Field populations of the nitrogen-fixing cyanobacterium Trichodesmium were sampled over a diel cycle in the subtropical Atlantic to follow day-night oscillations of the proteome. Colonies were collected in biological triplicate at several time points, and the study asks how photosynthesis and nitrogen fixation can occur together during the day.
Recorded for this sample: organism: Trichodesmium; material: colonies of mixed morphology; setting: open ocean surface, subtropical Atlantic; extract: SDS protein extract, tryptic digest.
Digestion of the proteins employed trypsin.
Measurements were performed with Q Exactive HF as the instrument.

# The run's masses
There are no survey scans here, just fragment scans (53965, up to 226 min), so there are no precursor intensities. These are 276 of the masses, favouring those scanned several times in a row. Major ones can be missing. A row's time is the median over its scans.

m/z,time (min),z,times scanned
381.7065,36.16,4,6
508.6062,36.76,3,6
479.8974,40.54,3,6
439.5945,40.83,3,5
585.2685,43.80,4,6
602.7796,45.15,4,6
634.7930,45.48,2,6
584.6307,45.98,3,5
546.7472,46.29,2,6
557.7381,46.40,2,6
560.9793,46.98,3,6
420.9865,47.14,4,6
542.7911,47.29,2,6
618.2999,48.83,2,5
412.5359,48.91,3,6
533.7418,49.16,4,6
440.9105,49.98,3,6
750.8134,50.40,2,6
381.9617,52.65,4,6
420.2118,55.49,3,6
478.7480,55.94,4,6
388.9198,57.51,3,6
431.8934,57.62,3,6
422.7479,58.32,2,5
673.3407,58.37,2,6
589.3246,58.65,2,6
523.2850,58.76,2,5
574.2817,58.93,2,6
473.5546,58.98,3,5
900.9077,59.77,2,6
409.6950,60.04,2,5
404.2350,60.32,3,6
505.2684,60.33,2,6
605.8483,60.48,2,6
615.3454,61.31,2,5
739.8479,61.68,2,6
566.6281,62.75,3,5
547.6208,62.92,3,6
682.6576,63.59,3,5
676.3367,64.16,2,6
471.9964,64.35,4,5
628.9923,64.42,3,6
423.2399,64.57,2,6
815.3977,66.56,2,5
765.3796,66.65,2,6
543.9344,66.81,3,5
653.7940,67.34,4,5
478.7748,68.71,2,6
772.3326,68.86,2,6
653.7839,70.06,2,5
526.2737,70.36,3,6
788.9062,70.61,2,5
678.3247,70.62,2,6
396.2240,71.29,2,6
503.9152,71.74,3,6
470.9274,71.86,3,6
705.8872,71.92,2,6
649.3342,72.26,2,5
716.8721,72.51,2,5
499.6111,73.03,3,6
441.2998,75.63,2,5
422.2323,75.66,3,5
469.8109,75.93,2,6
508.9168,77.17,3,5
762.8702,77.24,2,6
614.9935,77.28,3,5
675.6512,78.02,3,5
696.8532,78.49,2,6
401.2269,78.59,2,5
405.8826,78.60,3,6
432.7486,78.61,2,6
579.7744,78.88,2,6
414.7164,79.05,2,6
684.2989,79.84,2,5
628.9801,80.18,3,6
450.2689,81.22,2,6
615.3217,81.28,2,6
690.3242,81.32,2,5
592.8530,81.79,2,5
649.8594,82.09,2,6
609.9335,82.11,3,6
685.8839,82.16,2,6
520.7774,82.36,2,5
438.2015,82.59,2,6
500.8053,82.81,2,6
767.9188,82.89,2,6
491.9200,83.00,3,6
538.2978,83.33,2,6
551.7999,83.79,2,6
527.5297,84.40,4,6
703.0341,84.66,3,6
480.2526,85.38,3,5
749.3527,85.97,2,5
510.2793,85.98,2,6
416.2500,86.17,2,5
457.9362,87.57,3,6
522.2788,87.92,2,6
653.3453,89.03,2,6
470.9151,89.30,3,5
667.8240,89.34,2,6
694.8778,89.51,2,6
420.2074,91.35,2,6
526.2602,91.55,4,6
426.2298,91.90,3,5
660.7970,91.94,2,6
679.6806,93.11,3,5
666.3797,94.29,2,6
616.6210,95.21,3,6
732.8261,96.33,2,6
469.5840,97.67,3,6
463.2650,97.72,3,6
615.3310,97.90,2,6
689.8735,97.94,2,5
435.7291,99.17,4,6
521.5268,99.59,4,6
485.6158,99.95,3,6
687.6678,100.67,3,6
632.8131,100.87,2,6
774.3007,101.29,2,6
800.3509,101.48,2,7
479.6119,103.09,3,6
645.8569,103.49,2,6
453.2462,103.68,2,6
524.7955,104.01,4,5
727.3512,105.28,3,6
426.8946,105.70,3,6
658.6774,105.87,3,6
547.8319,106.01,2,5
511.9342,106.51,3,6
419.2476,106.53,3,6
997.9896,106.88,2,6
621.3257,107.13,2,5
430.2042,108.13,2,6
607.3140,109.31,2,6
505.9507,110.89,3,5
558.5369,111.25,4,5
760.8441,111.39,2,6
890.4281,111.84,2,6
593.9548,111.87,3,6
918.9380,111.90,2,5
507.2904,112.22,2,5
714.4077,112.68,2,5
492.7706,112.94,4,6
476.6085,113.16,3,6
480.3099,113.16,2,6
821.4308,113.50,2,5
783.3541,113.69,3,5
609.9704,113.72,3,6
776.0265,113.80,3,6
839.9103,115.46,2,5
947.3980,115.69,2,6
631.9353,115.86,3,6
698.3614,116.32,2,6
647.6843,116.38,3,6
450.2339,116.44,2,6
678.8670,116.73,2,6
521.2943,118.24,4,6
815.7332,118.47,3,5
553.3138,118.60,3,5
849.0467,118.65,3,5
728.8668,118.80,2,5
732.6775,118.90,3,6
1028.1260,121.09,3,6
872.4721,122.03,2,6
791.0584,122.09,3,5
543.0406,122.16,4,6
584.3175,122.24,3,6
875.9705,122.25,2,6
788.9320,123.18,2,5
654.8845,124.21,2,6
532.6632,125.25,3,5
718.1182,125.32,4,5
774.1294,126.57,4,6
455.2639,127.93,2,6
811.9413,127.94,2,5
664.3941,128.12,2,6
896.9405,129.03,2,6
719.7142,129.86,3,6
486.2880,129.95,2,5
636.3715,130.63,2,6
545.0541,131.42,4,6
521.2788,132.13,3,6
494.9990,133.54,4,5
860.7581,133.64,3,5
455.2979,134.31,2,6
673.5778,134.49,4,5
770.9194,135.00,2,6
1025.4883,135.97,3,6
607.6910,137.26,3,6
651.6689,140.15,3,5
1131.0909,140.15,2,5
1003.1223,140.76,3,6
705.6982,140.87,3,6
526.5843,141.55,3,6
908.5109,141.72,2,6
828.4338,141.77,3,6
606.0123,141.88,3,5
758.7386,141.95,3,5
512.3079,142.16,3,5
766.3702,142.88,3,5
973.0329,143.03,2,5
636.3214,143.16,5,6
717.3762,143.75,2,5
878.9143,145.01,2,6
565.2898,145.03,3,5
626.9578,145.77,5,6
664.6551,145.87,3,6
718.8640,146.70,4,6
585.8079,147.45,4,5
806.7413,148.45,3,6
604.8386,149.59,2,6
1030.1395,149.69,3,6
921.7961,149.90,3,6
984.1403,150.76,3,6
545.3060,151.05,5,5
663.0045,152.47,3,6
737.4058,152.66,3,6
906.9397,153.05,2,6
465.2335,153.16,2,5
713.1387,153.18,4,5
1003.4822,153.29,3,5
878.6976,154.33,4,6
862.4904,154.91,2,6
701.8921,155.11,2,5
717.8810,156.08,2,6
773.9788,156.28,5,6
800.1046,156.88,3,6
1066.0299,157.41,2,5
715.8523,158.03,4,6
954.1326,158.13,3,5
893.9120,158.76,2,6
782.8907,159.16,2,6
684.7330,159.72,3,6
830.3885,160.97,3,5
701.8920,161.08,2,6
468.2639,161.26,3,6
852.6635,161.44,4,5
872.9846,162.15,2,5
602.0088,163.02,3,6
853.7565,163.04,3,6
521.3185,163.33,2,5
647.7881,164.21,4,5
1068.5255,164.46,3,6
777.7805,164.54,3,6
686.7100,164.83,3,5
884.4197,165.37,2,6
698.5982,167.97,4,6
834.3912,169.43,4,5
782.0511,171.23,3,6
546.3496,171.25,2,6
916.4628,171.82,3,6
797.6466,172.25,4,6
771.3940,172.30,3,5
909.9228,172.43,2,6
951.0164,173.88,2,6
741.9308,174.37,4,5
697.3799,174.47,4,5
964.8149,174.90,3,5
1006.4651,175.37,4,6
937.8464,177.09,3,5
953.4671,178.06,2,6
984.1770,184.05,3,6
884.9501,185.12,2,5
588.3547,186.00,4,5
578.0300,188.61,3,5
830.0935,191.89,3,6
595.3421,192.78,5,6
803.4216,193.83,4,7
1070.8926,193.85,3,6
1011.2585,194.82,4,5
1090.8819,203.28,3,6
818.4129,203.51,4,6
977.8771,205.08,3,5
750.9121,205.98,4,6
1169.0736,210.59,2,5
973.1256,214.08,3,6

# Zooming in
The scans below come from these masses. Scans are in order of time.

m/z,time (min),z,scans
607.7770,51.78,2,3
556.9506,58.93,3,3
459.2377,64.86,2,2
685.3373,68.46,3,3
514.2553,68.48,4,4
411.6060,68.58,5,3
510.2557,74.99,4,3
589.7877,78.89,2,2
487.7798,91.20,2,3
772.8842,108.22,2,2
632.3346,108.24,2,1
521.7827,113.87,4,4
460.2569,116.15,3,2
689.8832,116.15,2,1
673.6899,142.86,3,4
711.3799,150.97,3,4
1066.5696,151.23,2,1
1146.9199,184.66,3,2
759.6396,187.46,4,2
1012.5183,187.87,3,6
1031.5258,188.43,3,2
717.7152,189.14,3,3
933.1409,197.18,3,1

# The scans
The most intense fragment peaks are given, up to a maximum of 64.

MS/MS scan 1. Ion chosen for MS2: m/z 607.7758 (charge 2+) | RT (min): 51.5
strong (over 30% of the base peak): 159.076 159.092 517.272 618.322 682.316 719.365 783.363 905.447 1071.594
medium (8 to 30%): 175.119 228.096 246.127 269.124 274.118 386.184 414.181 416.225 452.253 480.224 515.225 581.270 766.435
Annotation: 175.119 -> y1 +R | 480.224 -> y4 +SAM[+15.9949] | 581.270 -> y5 +T | 682.316 -> y6 +T | 783.363 -> y7 +T | 159.076 -> b2 +TG | 416.225 -> y4-CH4SO | 517.272 -> y5-CH4SO | 618.322 -> y6-CH4SO | 719.365 -> y7-CH4SO | 905.447 -> y8-CH4SO | 228.096 -> b3-H2O | 414.181 -> b4-H2O | 515.225 -> b5-H2O | 274.118 -> int(SW) | 159.092 -> immonium W
Match: TGSWTTTSAM[+15.9949]R - very high, 99%

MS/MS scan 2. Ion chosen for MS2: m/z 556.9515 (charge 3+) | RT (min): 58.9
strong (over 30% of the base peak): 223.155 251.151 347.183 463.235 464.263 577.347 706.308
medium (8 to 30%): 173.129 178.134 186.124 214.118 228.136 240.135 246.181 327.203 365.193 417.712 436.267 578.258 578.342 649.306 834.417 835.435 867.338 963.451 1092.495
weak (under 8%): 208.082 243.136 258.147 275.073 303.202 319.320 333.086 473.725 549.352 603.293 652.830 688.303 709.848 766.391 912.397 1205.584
Annotation: 246.181 -> y2 +VK | 303.202 -> y3 +G | 463.235 -> y4 +C[+57.0215] | 578.258 -> y5 +D | 649.306 -> y6 +A | 706.308 -> y7 +G | 834.417 -> y8 +K | 417.712 -> y8^2 | 963.451 -> y9 +E | 1092.495 -> y10 +E | 1205.584 -> y11 +I | 603.293 -> y11^2 | 652.830 -> y12^2 +V | 709.848 -> y13^2 +N | 766.391 -> y14^2 +L | 251.151 -> b2 +HL | 365.193 -> b3 +N | 464.263 -> b4 +V | 577.347 -> b5 +I | 835.435 -> b7 +EE | 688.303 -> y7-H2O | 473.725 -> y9-NH3^2 | 347.183 -> b3-H2O | 223.155 -> a2 | 436.267 -> a4 | 549.352 -> a5 | 186.124 -> int(KG) | 214.118 -> int(NV) | 228.136 -> int(LN) | 240.135 -> int(EK-H2O) | 243.136 -> int(IE) | 258.147 -> int(EK) | 327.203 -> int(LNV) | 333.086 -> int(DC[+57.0215]G)
Match: HLNVIEEKGADC[+57.0215]GVK - very high, 99%

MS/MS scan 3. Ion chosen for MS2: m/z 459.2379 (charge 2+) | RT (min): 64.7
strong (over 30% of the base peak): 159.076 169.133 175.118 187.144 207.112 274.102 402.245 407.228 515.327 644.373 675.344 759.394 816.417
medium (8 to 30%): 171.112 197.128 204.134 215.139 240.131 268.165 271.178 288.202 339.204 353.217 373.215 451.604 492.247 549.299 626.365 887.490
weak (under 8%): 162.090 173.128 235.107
Annotation: 175.118 -> y1 +R | 288.202 -> y2 +I | 402.245 -> y3 +N | 515.327 -> y4 +L | 644.373 -> y5 +E | 759.394 -> y6 +D | 816.417 -> y7 +G | 159.076 -> b2 +TG | 274.102 -> b3 +D | 271.178 -> y2-NH3 | 626.365 -> y5-H2O
Match: TGDELNIR - high, 95%

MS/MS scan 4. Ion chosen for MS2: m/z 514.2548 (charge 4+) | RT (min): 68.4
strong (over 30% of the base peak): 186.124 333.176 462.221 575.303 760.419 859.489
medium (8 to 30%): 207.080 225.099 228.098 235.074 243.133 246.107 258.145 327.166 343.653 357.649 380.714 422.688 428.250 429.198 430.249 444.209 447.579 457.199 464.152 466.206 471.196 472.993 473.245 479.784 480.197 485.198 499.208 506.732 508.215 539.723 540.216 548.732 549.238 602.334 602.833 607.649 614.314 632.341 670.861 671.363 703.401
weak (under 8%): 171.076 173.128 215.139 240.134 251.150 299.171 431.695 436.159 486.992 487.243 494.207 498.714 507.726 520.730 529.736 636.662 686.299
Annotation: 333.176 -> y3 +GEK | 462.221 -> y4 +E | 575.303 -> y5 +L | 703.401 -> y6 +K | 760.419 -> y7 +G | 380.714 -> y7^2 | 859.489 -> y8 +V | 430.249 -> y8^2 | 479.784 -> y9^2 +V | 602.334 -> y12^2 +SGT | 670.861 -> y13^2 +H | 447.579 -> y13^3 | 235.074 -> b2 +M[+15.9949]S | 464.152 -> b5 +GGD | 357.649 -> b7^2 +HL | 548.732 -> b11^2 | 258.145 -> y2-H2O | 444.209 -> y4-H2O | 171.076 -> b2-CH4SO | 228.098 -> b3-CH4SO | 539.723 -> b11-H2O^2 | 207.080 -> a2 | 186.124 -> int(GK) | 215.139 -> int(LE-CO) | 225.099 -> int(HS) | 243.133 -> int(LE) | 246.107 -> int(SGT) | 251.150 -> int(HL) | 428.250 -> int(GKLE) | 429.198 -> int(LEGE) | 602.833 -> y12^2 M+1 | 671.363 -> y13^2 M+1
Match: M[+15.9949]SGGDHLHSGTVVGKLEGEK - very high, 99%

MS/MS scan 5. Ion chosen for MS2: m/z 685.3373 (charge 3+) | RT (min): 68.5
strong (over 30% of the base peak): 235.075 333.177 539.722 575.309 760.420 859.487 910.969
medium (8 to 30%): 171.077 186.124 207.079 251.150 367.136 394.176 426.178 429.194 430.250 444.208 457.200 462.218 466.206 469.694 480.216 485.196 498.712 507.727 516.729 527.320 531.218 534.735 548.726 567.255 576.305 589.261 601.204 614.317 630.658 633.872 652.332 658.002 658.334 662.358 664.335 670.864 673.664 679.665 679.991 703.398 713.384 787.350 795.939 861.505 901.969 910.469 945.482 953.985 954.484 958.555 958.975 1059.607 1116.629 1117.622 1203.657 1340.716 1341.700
Same neutral mass as scan 4, in a different charge state and at about the same time. The peaks in common include scan 4's y3, y4, y5, y6, y7, y8, y8^2 and y13^2.
Annotation: 333.177 -> y3 +GEK | 462.218 -> y4 +E | 575.309 -> y5 +L | 703.398 -> y6 +K | 760.420 -> y7 +G | 859.487 -> y8 +V | 430.250 -> y8^2 | 958.555 -> y9 +V | 1059.607 -> y10 +T | 1116.629 -> y11 +G | 1203.657 -> y12 +S | 1340.716 -> y13 +H | 670.864 -> y13^2 | 795.939 -> y15^2 +HL | 910.469 -> y18^2 +GGD | 953.985 -> y19^2 +S | 235.075 -> b2 +M[+15.9949]S | 601.204 -> b6 | 426.178 -> b8^2 +LH | 469.694 -> b9^2 +S | 548.726 -> b11^2 +GT | 444.208 -> y4-H2O | 662.358 -> y13-NH3^2 | 945.482 -> y19-NH3^2 | 171.077 -> b2-CH4SO | 787.350 -> b8-CH4SO | 539.722 -> b11-H2O^2 | 589.261 -> b12-H2O^2 | 207.079 -> a2 | 679.665 -> parent-NH3^3 | 186.124 -> int(GK) | 251.150 -> int(HL) | 367.136 -> int(GGDH) | 910.969 -> y18^2 M+1 | 954.484 -> y19^2 M+1
Match: M[+15.9949]SGGDHLHSGTVVGKLEGEK - very high, 99%

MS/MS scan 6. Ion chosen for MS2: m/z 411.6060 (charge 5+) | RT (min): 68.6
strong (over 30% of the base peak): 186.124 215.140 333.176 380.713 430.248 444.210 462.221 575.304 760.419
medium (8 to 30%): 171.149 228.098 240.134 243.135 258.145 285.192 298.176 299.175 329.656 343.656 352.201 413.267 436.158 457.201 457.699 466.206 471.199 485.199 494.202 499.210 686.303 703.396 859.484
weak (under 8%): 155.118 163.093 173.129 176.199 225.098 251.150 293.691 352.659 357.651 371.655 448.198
Same neutral mass as scan 4, in a different charge state and at about the same time. The peaks in common include that scan's y3, y4, y5, y6, y7, y7^2, y8 and y8^2.
Annotation: 333.176 -> y3 +GEK | 462.221 -> y4 +E | 575.304 -> y5 +L | 703.396 -> y6 +K | 352.201 -> y6^2 | 760.419 -> y7 +G | 380.713 -> y7^2 | 859.484 -> y8 +V | 430.248 -> y8^2 | 357.651 -> b7^2 | 258.145 -> y2-H2O | 444.210 -> y4-H2O | 228.098 -> b3-CH4SO | 186.124 -> int(GK) | 215.140 -> int(LE-CO) | 225.098 -> int(HS) | 243.135 -> int(LE) | 251.150 -> int(HL) | 285.192 -> int(VGK)
Match: M[+15.9949]SGGDHLHSGTVVGKLEGEK - high, 90%

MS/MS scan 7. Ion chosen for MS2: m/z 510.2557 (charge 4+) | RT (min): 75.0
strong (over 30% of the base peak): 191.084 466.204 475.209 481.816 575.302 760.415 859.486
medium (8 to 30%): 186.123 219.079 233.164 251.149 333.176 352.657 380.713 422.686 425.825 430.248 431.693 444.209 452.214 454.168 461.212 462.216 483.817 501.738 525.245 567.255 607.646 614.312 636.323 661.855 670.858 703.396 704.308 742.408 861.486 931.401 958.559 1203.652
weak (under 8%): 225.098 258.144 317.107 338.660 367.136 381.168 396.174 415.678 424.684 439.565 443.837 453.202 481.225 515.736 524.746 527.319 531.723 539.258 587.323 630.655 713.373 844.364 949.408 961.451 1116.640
Compared with scan 5, this peptide measures about 16.00 Da lighter. Recurring here: that scan's y5, y6, y7, y8, y8^2, y9, y12 and y13^2. Shifted by that mass: scan 5's b2 to 219.079.
Annotation: 333.176 -> y3 +GEK | 462.216 -> y4 +E | 575.302 -> y5 +L | 703.396 -> y6 +K | 760.415 -> y7 +G | 380.713 -> y7^2 | 859.486 -> y8 +V | 430.248 -> y8^2 | 958.559 -> y9 +V | 1203.652 -> y12 +SGT | 670.858 -> y13^2 +H | 636.323 -> y19^3 | 219.079 -> b2 +MS | 258.144 -> y2-H2O | 444.209 -> y4-H2O | 742.408 -> y7-H2O | 661.855 -> y13-H2O^2 | 531.723 -> b11-H2O^2 | 191.084 -> a2 | 186.123 -> int(GK) | 225.098 -> int(HS) | 251.149 -> int(HL) | 317.107 -> int(SGGD) | 367.136 -> int(GGDH)
Match: MSGGDHLHSGTVVGKLEGEK - very high, 99%

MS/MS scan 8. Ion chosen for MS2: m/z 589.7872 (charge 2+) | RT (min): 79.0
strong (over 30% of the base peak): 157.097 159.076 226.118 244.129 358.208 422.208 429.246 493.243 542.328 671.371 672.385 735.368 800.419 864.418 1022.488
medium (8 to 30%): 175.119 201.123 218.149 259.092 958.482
Annotation: 218.149 -> y2 +AK | 422.208 -> y4 +GM[+15.9949] | 493.243 -> y5 +A | 735.368 -> y7 +EL | 864.418 -> y8 +E | 1022.488 -> y10 +SA | 157.097 -> b2 +GV | 244.129 -> b3 +S | 201.123 -> y2-NH3 | 358.208 -> y4-CH4SO | 429.246 -> y5-CH4SO | 542.328 -> y6-CH4SO | 671.371 -> y7-CH4SO | 800.419 -> y8-CH4SO | 958.482 -> y10-CH4SO | 226.118 -> b3-H2O | 159.076 -> int(SA) | 259.092 -> int(EE)
Match: GVSAEELAGM[+15.9949]AK - very high, 99%

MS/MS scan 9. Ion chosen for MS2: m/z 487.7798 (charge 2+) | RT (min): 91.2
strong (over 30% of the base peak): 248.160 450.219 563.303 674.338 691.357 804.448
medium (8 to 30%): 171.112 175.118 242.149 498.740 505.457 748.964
Annotation: 248.160 -> y2 +TK | 450.219 -> y4 +SD | 563.303 -> y5 +I | 691.357 -> y6 +Q | 804.448 -> y7 +I | 171.112 -> b2 +GL | 674.338 -> y6-NH3 | 242.149 -> int(IQ)
Match: GLIQISDTK - high, 95%

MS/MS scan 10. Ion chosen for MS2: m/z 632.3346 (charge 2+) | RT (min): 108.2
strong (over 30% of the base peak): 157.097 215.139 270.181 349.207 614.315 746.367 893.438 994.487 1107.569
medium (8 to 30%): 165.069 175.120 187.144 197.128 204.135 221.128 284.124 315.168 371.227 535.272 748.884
Annotation: 349.207 -> y3 +TTK | 535.272 -> y5 +GE | 746.367 -> y7 +NP | 893.438 -> y8 +F | 994.487 -> y9 +T | 1107.569 -> y10 +L | 157.097 -> b2 +GV | 270.181 -> b3 +L | 371.227 -> b4 +T | 614.315 -> y6-H2O | 187.144 -> int(LT-CO) | 197.128 -> int(LT-H2O) | 215.139 -> int(LT) | 284.124 -> int(PGE)
Match: GVLTFNPGETTK - very high, 99%

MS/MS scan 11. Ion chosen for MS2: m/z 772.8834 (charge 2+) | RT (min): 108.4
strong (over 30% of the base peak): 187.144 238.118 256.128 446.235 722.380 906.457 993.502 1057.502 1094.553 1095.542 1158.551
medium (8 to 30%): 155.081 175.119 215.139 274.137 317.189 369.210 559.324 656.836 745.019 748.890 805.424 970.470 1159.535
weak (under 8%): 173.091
Annotation: 175.119 -> y1 +R | 317.189 -> y3 +AA | 446.235 -> y4 +E | 559.324 -> y5 +L | 722.380 -> y6 +Y | 970.470 -> y8 +TM[+15.9949] | 1057.502 -> y9 +S | 1158.551 -> y10 +T | 173.091 -> b2 +AT | 274.137 -> b3 +T | 805.424 -> y7-CH4SO | 993.502 -> y9-CH4SO | 1094.553 -> y10-CH4SO | 155.081 -> b2-H2O | 256.128 -> b3-H2O | 369.210 -> b4-H2O | 187.144 -> int(TL-CO) | 215.139 -> int(TL)
Match: ATTLTSTM[+15.9949]YLEAAR - very high, 99%

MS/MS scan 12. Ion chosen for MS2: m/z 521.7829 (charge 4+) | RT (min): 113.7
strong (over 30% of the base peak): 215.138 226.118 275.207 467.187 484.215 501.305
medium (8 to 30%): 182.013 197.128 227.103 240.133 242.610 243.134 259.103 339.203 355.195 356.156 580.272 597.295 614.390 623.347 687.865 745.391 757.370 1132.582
Annotation: 275.207 -> y2 +KK | 501.305 -> y4 +PE | 614.390 -> y5 +I | 623.347 -> y10^2 | 687.865 -> y11^2 +E | 259.103 -> b3 +SGN | 356.156 -> b4 +P | 484.215 -> b5 +Q | 597.295 -> b6 +I | 467.187 -> b5-NH3 | 580.272 -> b6-NH3 | 197.128 -> int(LT-H2O) | 215.138 -> int(LT) | 226.118 -> int(PQ) | 227.103 -> int(PE) | 243.134 -> int(LE) | 339.203 -> int(PQI) | 355.195 -> int(PEK)
Match: SGNPQILELTC[+57.0215]EKIPEKK - very high, 99%

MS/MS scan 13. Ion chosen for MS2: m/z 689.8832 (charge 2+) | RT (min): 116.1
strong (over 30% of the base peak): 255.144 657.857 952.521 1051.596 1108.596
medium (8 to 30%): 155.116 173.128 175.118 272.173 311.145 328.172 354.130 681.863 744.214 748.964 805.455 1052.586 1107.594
Annotation: 175.118 -> y1 +R | 272.173 -> y2 +P | 805.455 -> y7 | 952.521 -> y8 +F | 1051.596 -> y9 +V | 328.172 -> b3 +GNR | 1107.594 -> b10 | 255.144 -> y2-NH3 | 311.145 -> b3-NH3 | 1108.596 -> b10 M+1
Match: GNRVFYLSVAPR - high, 90%

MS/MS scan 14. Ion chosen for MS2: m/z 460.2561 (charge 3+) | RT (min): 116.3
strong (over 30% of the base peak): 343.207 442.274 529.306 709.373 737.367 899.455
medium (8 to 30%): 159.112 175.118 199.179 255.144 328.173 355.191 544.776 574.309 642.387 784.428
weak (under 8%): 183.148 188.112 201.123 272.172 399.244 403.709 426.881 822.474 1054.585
The same neutral mass as scan 13, in a different charge state and at about the same time. Shared peaks include scan 13's b3, y1 and y2.
Annotation: 175.118 -> y1 +R | 272.172 -> y2 +P | 343.207 -> y3 +A | 442.274 -> y4 +V | 529.306 -> y5 +S | 642.387 -> y6 +L | 328.173 -> b3 +GNR | 574.309 -> b5 +VF | 737.367 -> b6 +Y | 255.144 -> y2-NH3 | 709.373 -> a6 | 201.123 -> int(LS)
Match: GNRVFYLSVAPR - very high, 99%

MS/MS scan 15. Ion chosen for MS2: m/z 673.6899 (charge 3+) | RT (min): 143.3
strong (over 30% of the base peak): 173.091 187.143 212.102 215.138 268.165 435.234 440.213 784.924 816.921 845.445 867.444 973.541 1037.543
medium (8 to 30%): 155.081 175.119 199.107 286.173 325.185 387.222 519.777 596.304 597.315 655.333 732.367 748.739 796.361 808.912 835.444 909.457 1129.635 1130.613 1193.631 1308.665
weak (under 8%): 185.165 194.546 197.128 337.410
Annotation: no assignments
Match: unknown

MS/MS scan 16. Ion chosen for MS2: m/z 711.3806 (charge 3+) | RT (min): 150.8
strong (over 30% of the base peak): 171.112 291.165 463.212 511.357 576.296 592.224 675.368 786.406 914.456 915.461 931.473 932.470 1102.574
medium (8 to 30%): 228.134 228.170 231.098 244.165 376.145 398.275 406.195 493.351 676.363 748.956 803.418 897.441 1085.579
Annotation: 291.165 -> y3 +GSK | 406.195 -> y4 +D | 463.212 -> y5 +G | 576.296 -> y6 +L | 675.368 -> y7 +V | 803.418 -> y8 +Q | 931.473 -> y9 +Q | 171.112 -> b2 +AV | 398.275 -> b4 +VK | 511.357 -> b5 +I | 1102.574 -> b10 | 914.456 -> y9-NH3 | 493.351 -> b5-H2O | 228.134 -> int(VQ) | 228.170 -> int(VK) | 592.224 -> int(PYDTD) | 915.461 -> y9-NH3 M+1 | 932.470 -> y9 M+1
Match: AVVKIPYDTDVQQVLGDGSK - very high, 99%

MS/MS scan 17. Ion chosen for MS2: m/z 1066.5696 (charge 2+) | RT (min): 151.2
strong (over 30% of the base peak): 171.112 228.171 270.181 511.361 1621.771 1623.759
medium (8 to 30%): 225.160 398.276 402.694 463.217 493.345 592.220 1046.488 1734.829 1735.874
Same neutral mass as scan 16, at another charge and at about the same time. Recurring here: scan 16's b2, b4, b5 and y5.
Annotation: 463.217 -> y5 | 1621.771 -> y15 | 171.112 -> b2 +AV | 270.181 -> b3 +V | 398.276 -> b4 +K | 511.361 -> b5 +I | 493.345 -> b5-H2O | 228.171 -> int(VK) | 592.220 -> int(PYDTD)
Match: AVVKIPYDTDVQQVLGDGSK - high, 90%

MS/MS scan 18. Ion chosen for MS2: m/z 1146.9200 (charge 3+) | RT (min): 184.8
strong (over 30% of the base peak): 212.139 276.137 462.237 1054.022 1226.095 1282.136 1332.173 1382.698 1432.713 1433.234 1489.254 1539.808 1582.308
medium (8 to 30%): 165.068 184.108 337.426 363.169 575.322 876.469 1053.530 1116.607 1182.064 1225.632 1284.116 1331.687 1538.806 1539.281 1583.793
Annotation: 1116.607 -> y10 | 1053.530 -> y20^2 | 1182.064 -> y23^2 +AAD | 1282.136 -> y25^2 +IS | 1331.687 -> y26^2 +V | 1432.713 -> y28^2 +TT | 1489.254 -> y29^2 +I | 1538.806 -> y30^2 +V | 1582.308 -> y31^2 +S | 276.137 -> b2 +M[+15.9949]K | 363.169 -> b3 +S | 462.237 -> b4 +V | 575.322 -> b5 +I | 876.469 -> b8 +TTV | 212.139 -> b2-CH4SO
Match: M[+15.9949]KSVITTVISAADAAGRFPSTSDLESVQGSIQR - high, 90%

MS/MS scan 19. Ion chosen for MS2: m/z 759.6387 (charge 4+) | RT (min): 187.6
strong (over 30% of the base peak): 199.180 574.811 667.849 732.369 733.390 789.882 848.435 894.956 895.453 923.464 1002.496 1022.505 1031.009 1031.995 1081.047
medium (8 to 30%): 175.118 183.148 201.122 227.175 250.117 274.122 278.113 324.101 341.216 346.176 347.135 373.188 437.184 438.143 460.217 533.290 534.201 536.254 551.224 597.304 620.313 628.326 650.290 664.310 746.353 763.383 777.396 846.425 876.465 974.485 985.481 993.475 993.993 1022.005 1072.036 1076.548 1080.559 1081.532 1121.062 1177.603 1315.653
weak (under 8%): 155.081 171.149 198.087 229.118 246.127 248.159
Annotation: 175.118 -> y1 +R | 574.811 -> y10^2 | 667.849 -> y11^2 +W | 732.369 -> y12^2 +E | 789.882 -> y13^2 +D | 846.425 -> y14^2 +L | 894.956 -> y15^2 +P | 923.464 -> y16^2 +G | 1002.496 -> y18^2 +GT | 1031.009 -> y19^2 +G | 227.175 -> b2 +LI | 341.216 -> b3 +N | 664.310 -> b5 +YC[+57.0215] | 777.396 -> b6 +L | 876.465 -> b7 +V | 993.993 -> y18-NH3^2 | 1022.005 -> y19-H2O^2 | 1022.505 -> y19-NH3^2 | 1072.036 -> y20-NH3^2 | 1121.062 -> y21-H2O^2 | 1177.603 -> y22-H2O^2 | 199.180 -> a2 | 155.081 -> int(GP) | 201.122 -> int(LD-CO) | 229.118 -> int(LD) | 246.127 -> int(C[+57.0215]L-CO) | 250.117 -> int(NY-CO) | 274.122 -> int(C[+57.0215]L) | 278.113 -> int(NY) | 324.101 -> int(YC[+57.0215]) | 373.188 -> int(C[+57.0215]LV) | 437.184 -> int(YC[+57.0215]L) | 438.143 -> int(NYC[+57.0215]) | 536.254 -> int(YC[+57.0215]LV) | 551.224 -> int(INYC[+57.0215]) | 895.453 -> y15^2 M+1
Match: LINYC[+57.0215]LVVGGTGPLDEWGIAGQREVYR - very high, 99%

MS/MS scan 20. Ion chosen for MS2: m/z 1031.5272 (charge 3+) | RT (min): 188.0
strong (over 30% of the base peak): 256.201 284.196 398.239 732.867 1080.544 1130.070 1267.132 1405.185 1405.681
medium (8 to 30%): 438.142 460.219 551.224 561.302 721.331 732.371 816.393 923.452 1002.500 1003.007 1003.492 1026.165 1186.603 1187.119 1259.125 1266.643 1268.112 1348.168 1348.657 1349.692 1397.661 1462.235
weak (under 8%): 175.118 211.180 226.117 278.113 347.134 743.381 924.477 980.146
Annotation: 175.118 -> y1 +R | 732.371 -> y12^2 | 923.452 -> y16^2 | 1002.500 -> y18^2 +GT | 1080.544 -> y20^2 +VG | 1130.070 -> y21^2 +V | 1186.603 -> y22^2 +L | 1266.643 -> y23^2 +C[+57.0215] | 1348.168 -> y24^2 +Y | 1405.185 -> y25^2 +N | 284.196 -> b2 +[+57.0215]-LI | 398.239 -> b3 +N | 561.302 -> b4 +Y | 721.331 -> b5 +C[+57.0215] | 816.393 -> b6-H2O | 256.201 -> a2 | 278.113 -> int(NY) | 438.142 -> int(NYC[+57.0215]) | 551.224 -> int(INYC[+57.0215]) | 732.867 -> y12^2 M+1 | 1003.007 -> y18^2 M+1 | 1405.681 -> y25^2 M+1
Match: [+57.0215]-LINYC[+57.0215]LVVGGTGPLDEWGIAGQREVYR - very low, 35%

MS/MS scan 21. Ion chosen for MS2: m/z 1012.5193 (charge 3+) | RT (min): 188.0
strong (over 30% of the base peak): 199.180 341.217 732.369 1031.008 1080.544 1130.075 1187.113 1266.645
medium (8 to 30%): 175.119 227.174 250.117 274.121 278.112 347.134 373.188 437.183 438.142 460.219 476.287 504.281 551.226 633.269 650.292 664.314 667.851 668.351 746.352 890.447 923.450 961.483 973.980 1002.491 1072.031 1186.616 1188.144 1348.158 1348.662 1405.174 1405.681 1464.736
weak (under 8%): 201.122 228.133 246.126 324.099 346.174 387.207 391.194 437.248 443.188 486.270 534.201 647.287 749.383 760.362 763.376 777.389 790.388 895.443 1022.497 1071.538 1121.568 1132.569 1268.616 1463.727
The same neutral mass as scan 19, in a different charge state and at about the same time. Recurring here: scan 19's b5, b6, y1, y11^2, y12^2, y16^2, y18^2 and y19^2.
Annotation: 175.119 -> y1 +R | 437.248 -> y3 +VY | 667.851 -> y11^2 | 1463.727 -> y12 +E | 732.369 -> y12^2 | 923.450 -> y16^2 | 973.980 -> y17^2 +T | 1002.491 -> y18^2 +G | 1031.008 -> y19^2 +G | 1080.544 -> y20^2 +V | 1130.075 -> y21^2 +V | 1186.616 -> y22^2 +L | 1266.645 -> y23^2 +C[+57.0215] | 1348.158 -> y24^2 +Y | 1405.174 -> y25^2 +N | 227.174 -> b2 +LI | 341.217 -> b3 +N | 504.281 -> b4 +Y | 664.314 -> b5 +C[+57.0215] | 777.389 -> b6 +L | 890.447 -> y7-NH3 | 961.483 -> y8-NH3 | 1022.497 -> y19-NH3^2 | 1071.538 -> y20-H2O^2 | 1072.031 -> y20-NH3^2 | 1121.568 -> y21-NH3^2 | 486.270 -> b4-H2O | 647.287 -> b5-NH3 | 760.362 -> b6-NH3 | 199.180 -> a2 | 476.287 -> a4 | 228.133 -> int(IN) | 246.126 -> int(C[+57.0215]L-CO) | 250.117 -> int(NY-CO) | 274.121 -> int(C[+57.0215]L) | 278.112 -> int(NY) | 324.099 -> int(YC[+57.0215]) | 373.188 -> int(C[+57.0215]LV) | 391.194 -> int(INY) | 437.183 -> int(YC[+57.0215]L) | 438.142 -> int(NYC[+57.0215]) | 551.226 -> int(INYC[+57.0215]) | 668.351 -> y11^2 M+1 | 1187.113 -> y22^2 M+1 | 1348.662 -> y24^2 M+1 | 1405.681 -> y25^2 M+1 | 1464.736 -> y12 M+1
Match: LINYC[+57.0215]LVVGGTGPLDEWGIAGQREVYR - very high, 99%

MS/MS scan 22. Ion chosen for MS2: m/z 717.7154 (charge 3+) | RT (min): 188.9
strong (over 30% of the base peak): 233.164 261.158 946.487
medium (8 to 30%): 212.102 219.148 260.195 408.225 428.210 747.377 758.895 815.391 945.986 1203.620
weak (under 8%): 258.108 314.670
Annotation: 260.195 -> y2 +IK | 747.377 -> y7 | 946.487 -> y9 +AQ | 1203.620 -> y11 +EK | 758.895 -> y14^2 +EAI | 945.986 -> y17^2 +FVQ | 261.158 -> b2 +FL | 408.225 -> b3 +F | 233.164 -> a2 | 258.108 -> int(QE) | 428.210 -> int(VQEA)
Match: FLFVQEAIEKAQAETGEIK - high, 90%

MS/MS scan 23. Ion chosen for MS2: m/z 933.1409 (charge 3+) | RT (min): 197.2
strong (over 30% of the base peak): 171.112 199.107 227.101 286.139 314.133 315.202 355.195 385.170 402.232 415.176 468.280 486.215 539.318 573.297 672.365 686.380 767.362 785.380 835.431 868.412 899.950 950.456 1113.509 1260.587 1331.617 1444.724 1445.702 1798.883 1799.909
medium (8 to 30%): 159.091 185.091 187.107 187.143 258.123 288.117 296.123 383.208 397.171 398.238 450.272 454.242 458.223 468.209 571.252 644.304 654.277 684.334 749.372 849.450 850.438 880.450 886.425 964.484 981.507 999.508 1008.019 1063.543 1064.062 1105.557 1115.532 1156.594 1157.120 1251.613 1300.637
Annotation: 315.202 -> y3 +PAK | 402.232 -> y4 +S | 573.297 -> y6 +GN | 672.365 -> y7 +V | 835.431 -> y8 +Y | 950.456 -> y9 +D | 1113.509 -> y10 +Y | 1260.587 -> y11 +F | 1331.617 -> y12 +A | 1444.724 -> y13 +L | 1798.883 -> y16 +PEK | 899.950 -> y16^2 | 1156.594 -> y20^2 | 199.107 -> b2 +TP | 286.139 -> b3 +S | 415.176 -> b4 +E | 486.215 -> b5 +A | 785.380 -> b7 +WL | 886.425 -> b8 +T | 999.508 -> b9 +I | 397.171 -> b4-H2O | 468.209 -> b5-H2O | 654.277 -> b6-H2O | 767.362 -> b7-H2O | 868.412 -> b8-H2O | 981.507 -> b9-H2O | 171.112 -> a2 | 458.223 -> a5 | 185.091 -> int(PS) | 227.101 -> int(PE) | 258.123 -> int(AW) | 288.117 -> int(SEA) | 296.123 -> int(PSE-H2O) | 314.133 -> int(PSE) | 355.195 -> int(PEK) | 385.170 -> int(PSEA) | 468.280 -> int(IPEK) | 539.318 -> int(PEKLA) | 571.252 -> int(PSEAW) | 684.334 -> int(PSEAWL) | 686.380 -> int(PEKLAF) | 159.091 -> immonium W
Match: TPSEAWLTIPEKLAFYDYVGNSPAK - very high, 99%

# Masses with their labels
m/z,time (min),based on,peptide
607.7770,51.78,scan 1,TGSWTTTSAM[+15.9949]R
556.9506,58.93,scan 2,HLNVIEEKGADC[+57.0215]GVK
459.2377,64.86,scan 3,TGDELNIR
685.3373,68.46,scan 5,M[+15.9949]SGGDHLHSGTVVGKLEGEK
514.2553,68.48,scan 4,M[+15.9949]SGGDHLHSGTVVGKLEGEK
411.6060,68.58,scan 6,M[+15.9949]SGGDHLHSGTVVGKLEGEK
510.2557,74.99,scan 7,MSGGDHLHSGTVVGKLEGEK
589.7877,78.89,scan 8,GVSAEELAGM[+15.9949]AK
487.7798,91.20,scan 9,GLIQISDTK
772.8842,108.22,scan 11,ATTLTSTM[+15.9949]YLEAAR
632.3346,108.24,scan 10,GVLTFNPGETTK
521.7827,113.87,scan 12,SGNPQILELTC[+57.0215]EKIPEKK
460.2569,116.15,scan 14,GNRVFYLSVAPR
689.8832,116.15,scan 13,GNRVFYLSVAPR
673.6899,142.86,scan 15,no label
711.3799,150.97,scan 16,AVVKIPYDTDVQQVLGDGSK
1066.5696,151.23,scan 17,AVVKIPYDTDVQQVLGDGSK
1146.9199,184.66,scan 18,M[+15.9949]KSVITTVISAADAAGRFPSTSDLESVQGSIQR
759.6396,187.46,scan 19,LINYC[+57.0215]LVVGGTGPLDEWGIAGQREVYR
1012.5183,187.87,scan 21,LINYC[+57.0215]LVVGGTGPLDEWGIAGQREVYR
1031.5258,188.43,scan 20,[+57.0215]-LINYC[+57.0215]LVVGGTGPLDEWGIAGQREVYR (only a guess)
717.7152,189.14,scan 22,FLFVQEAIEKAQAETGEIK
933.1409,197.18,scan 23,TPSEAWLTIPEKLAFYDYVGNSPAK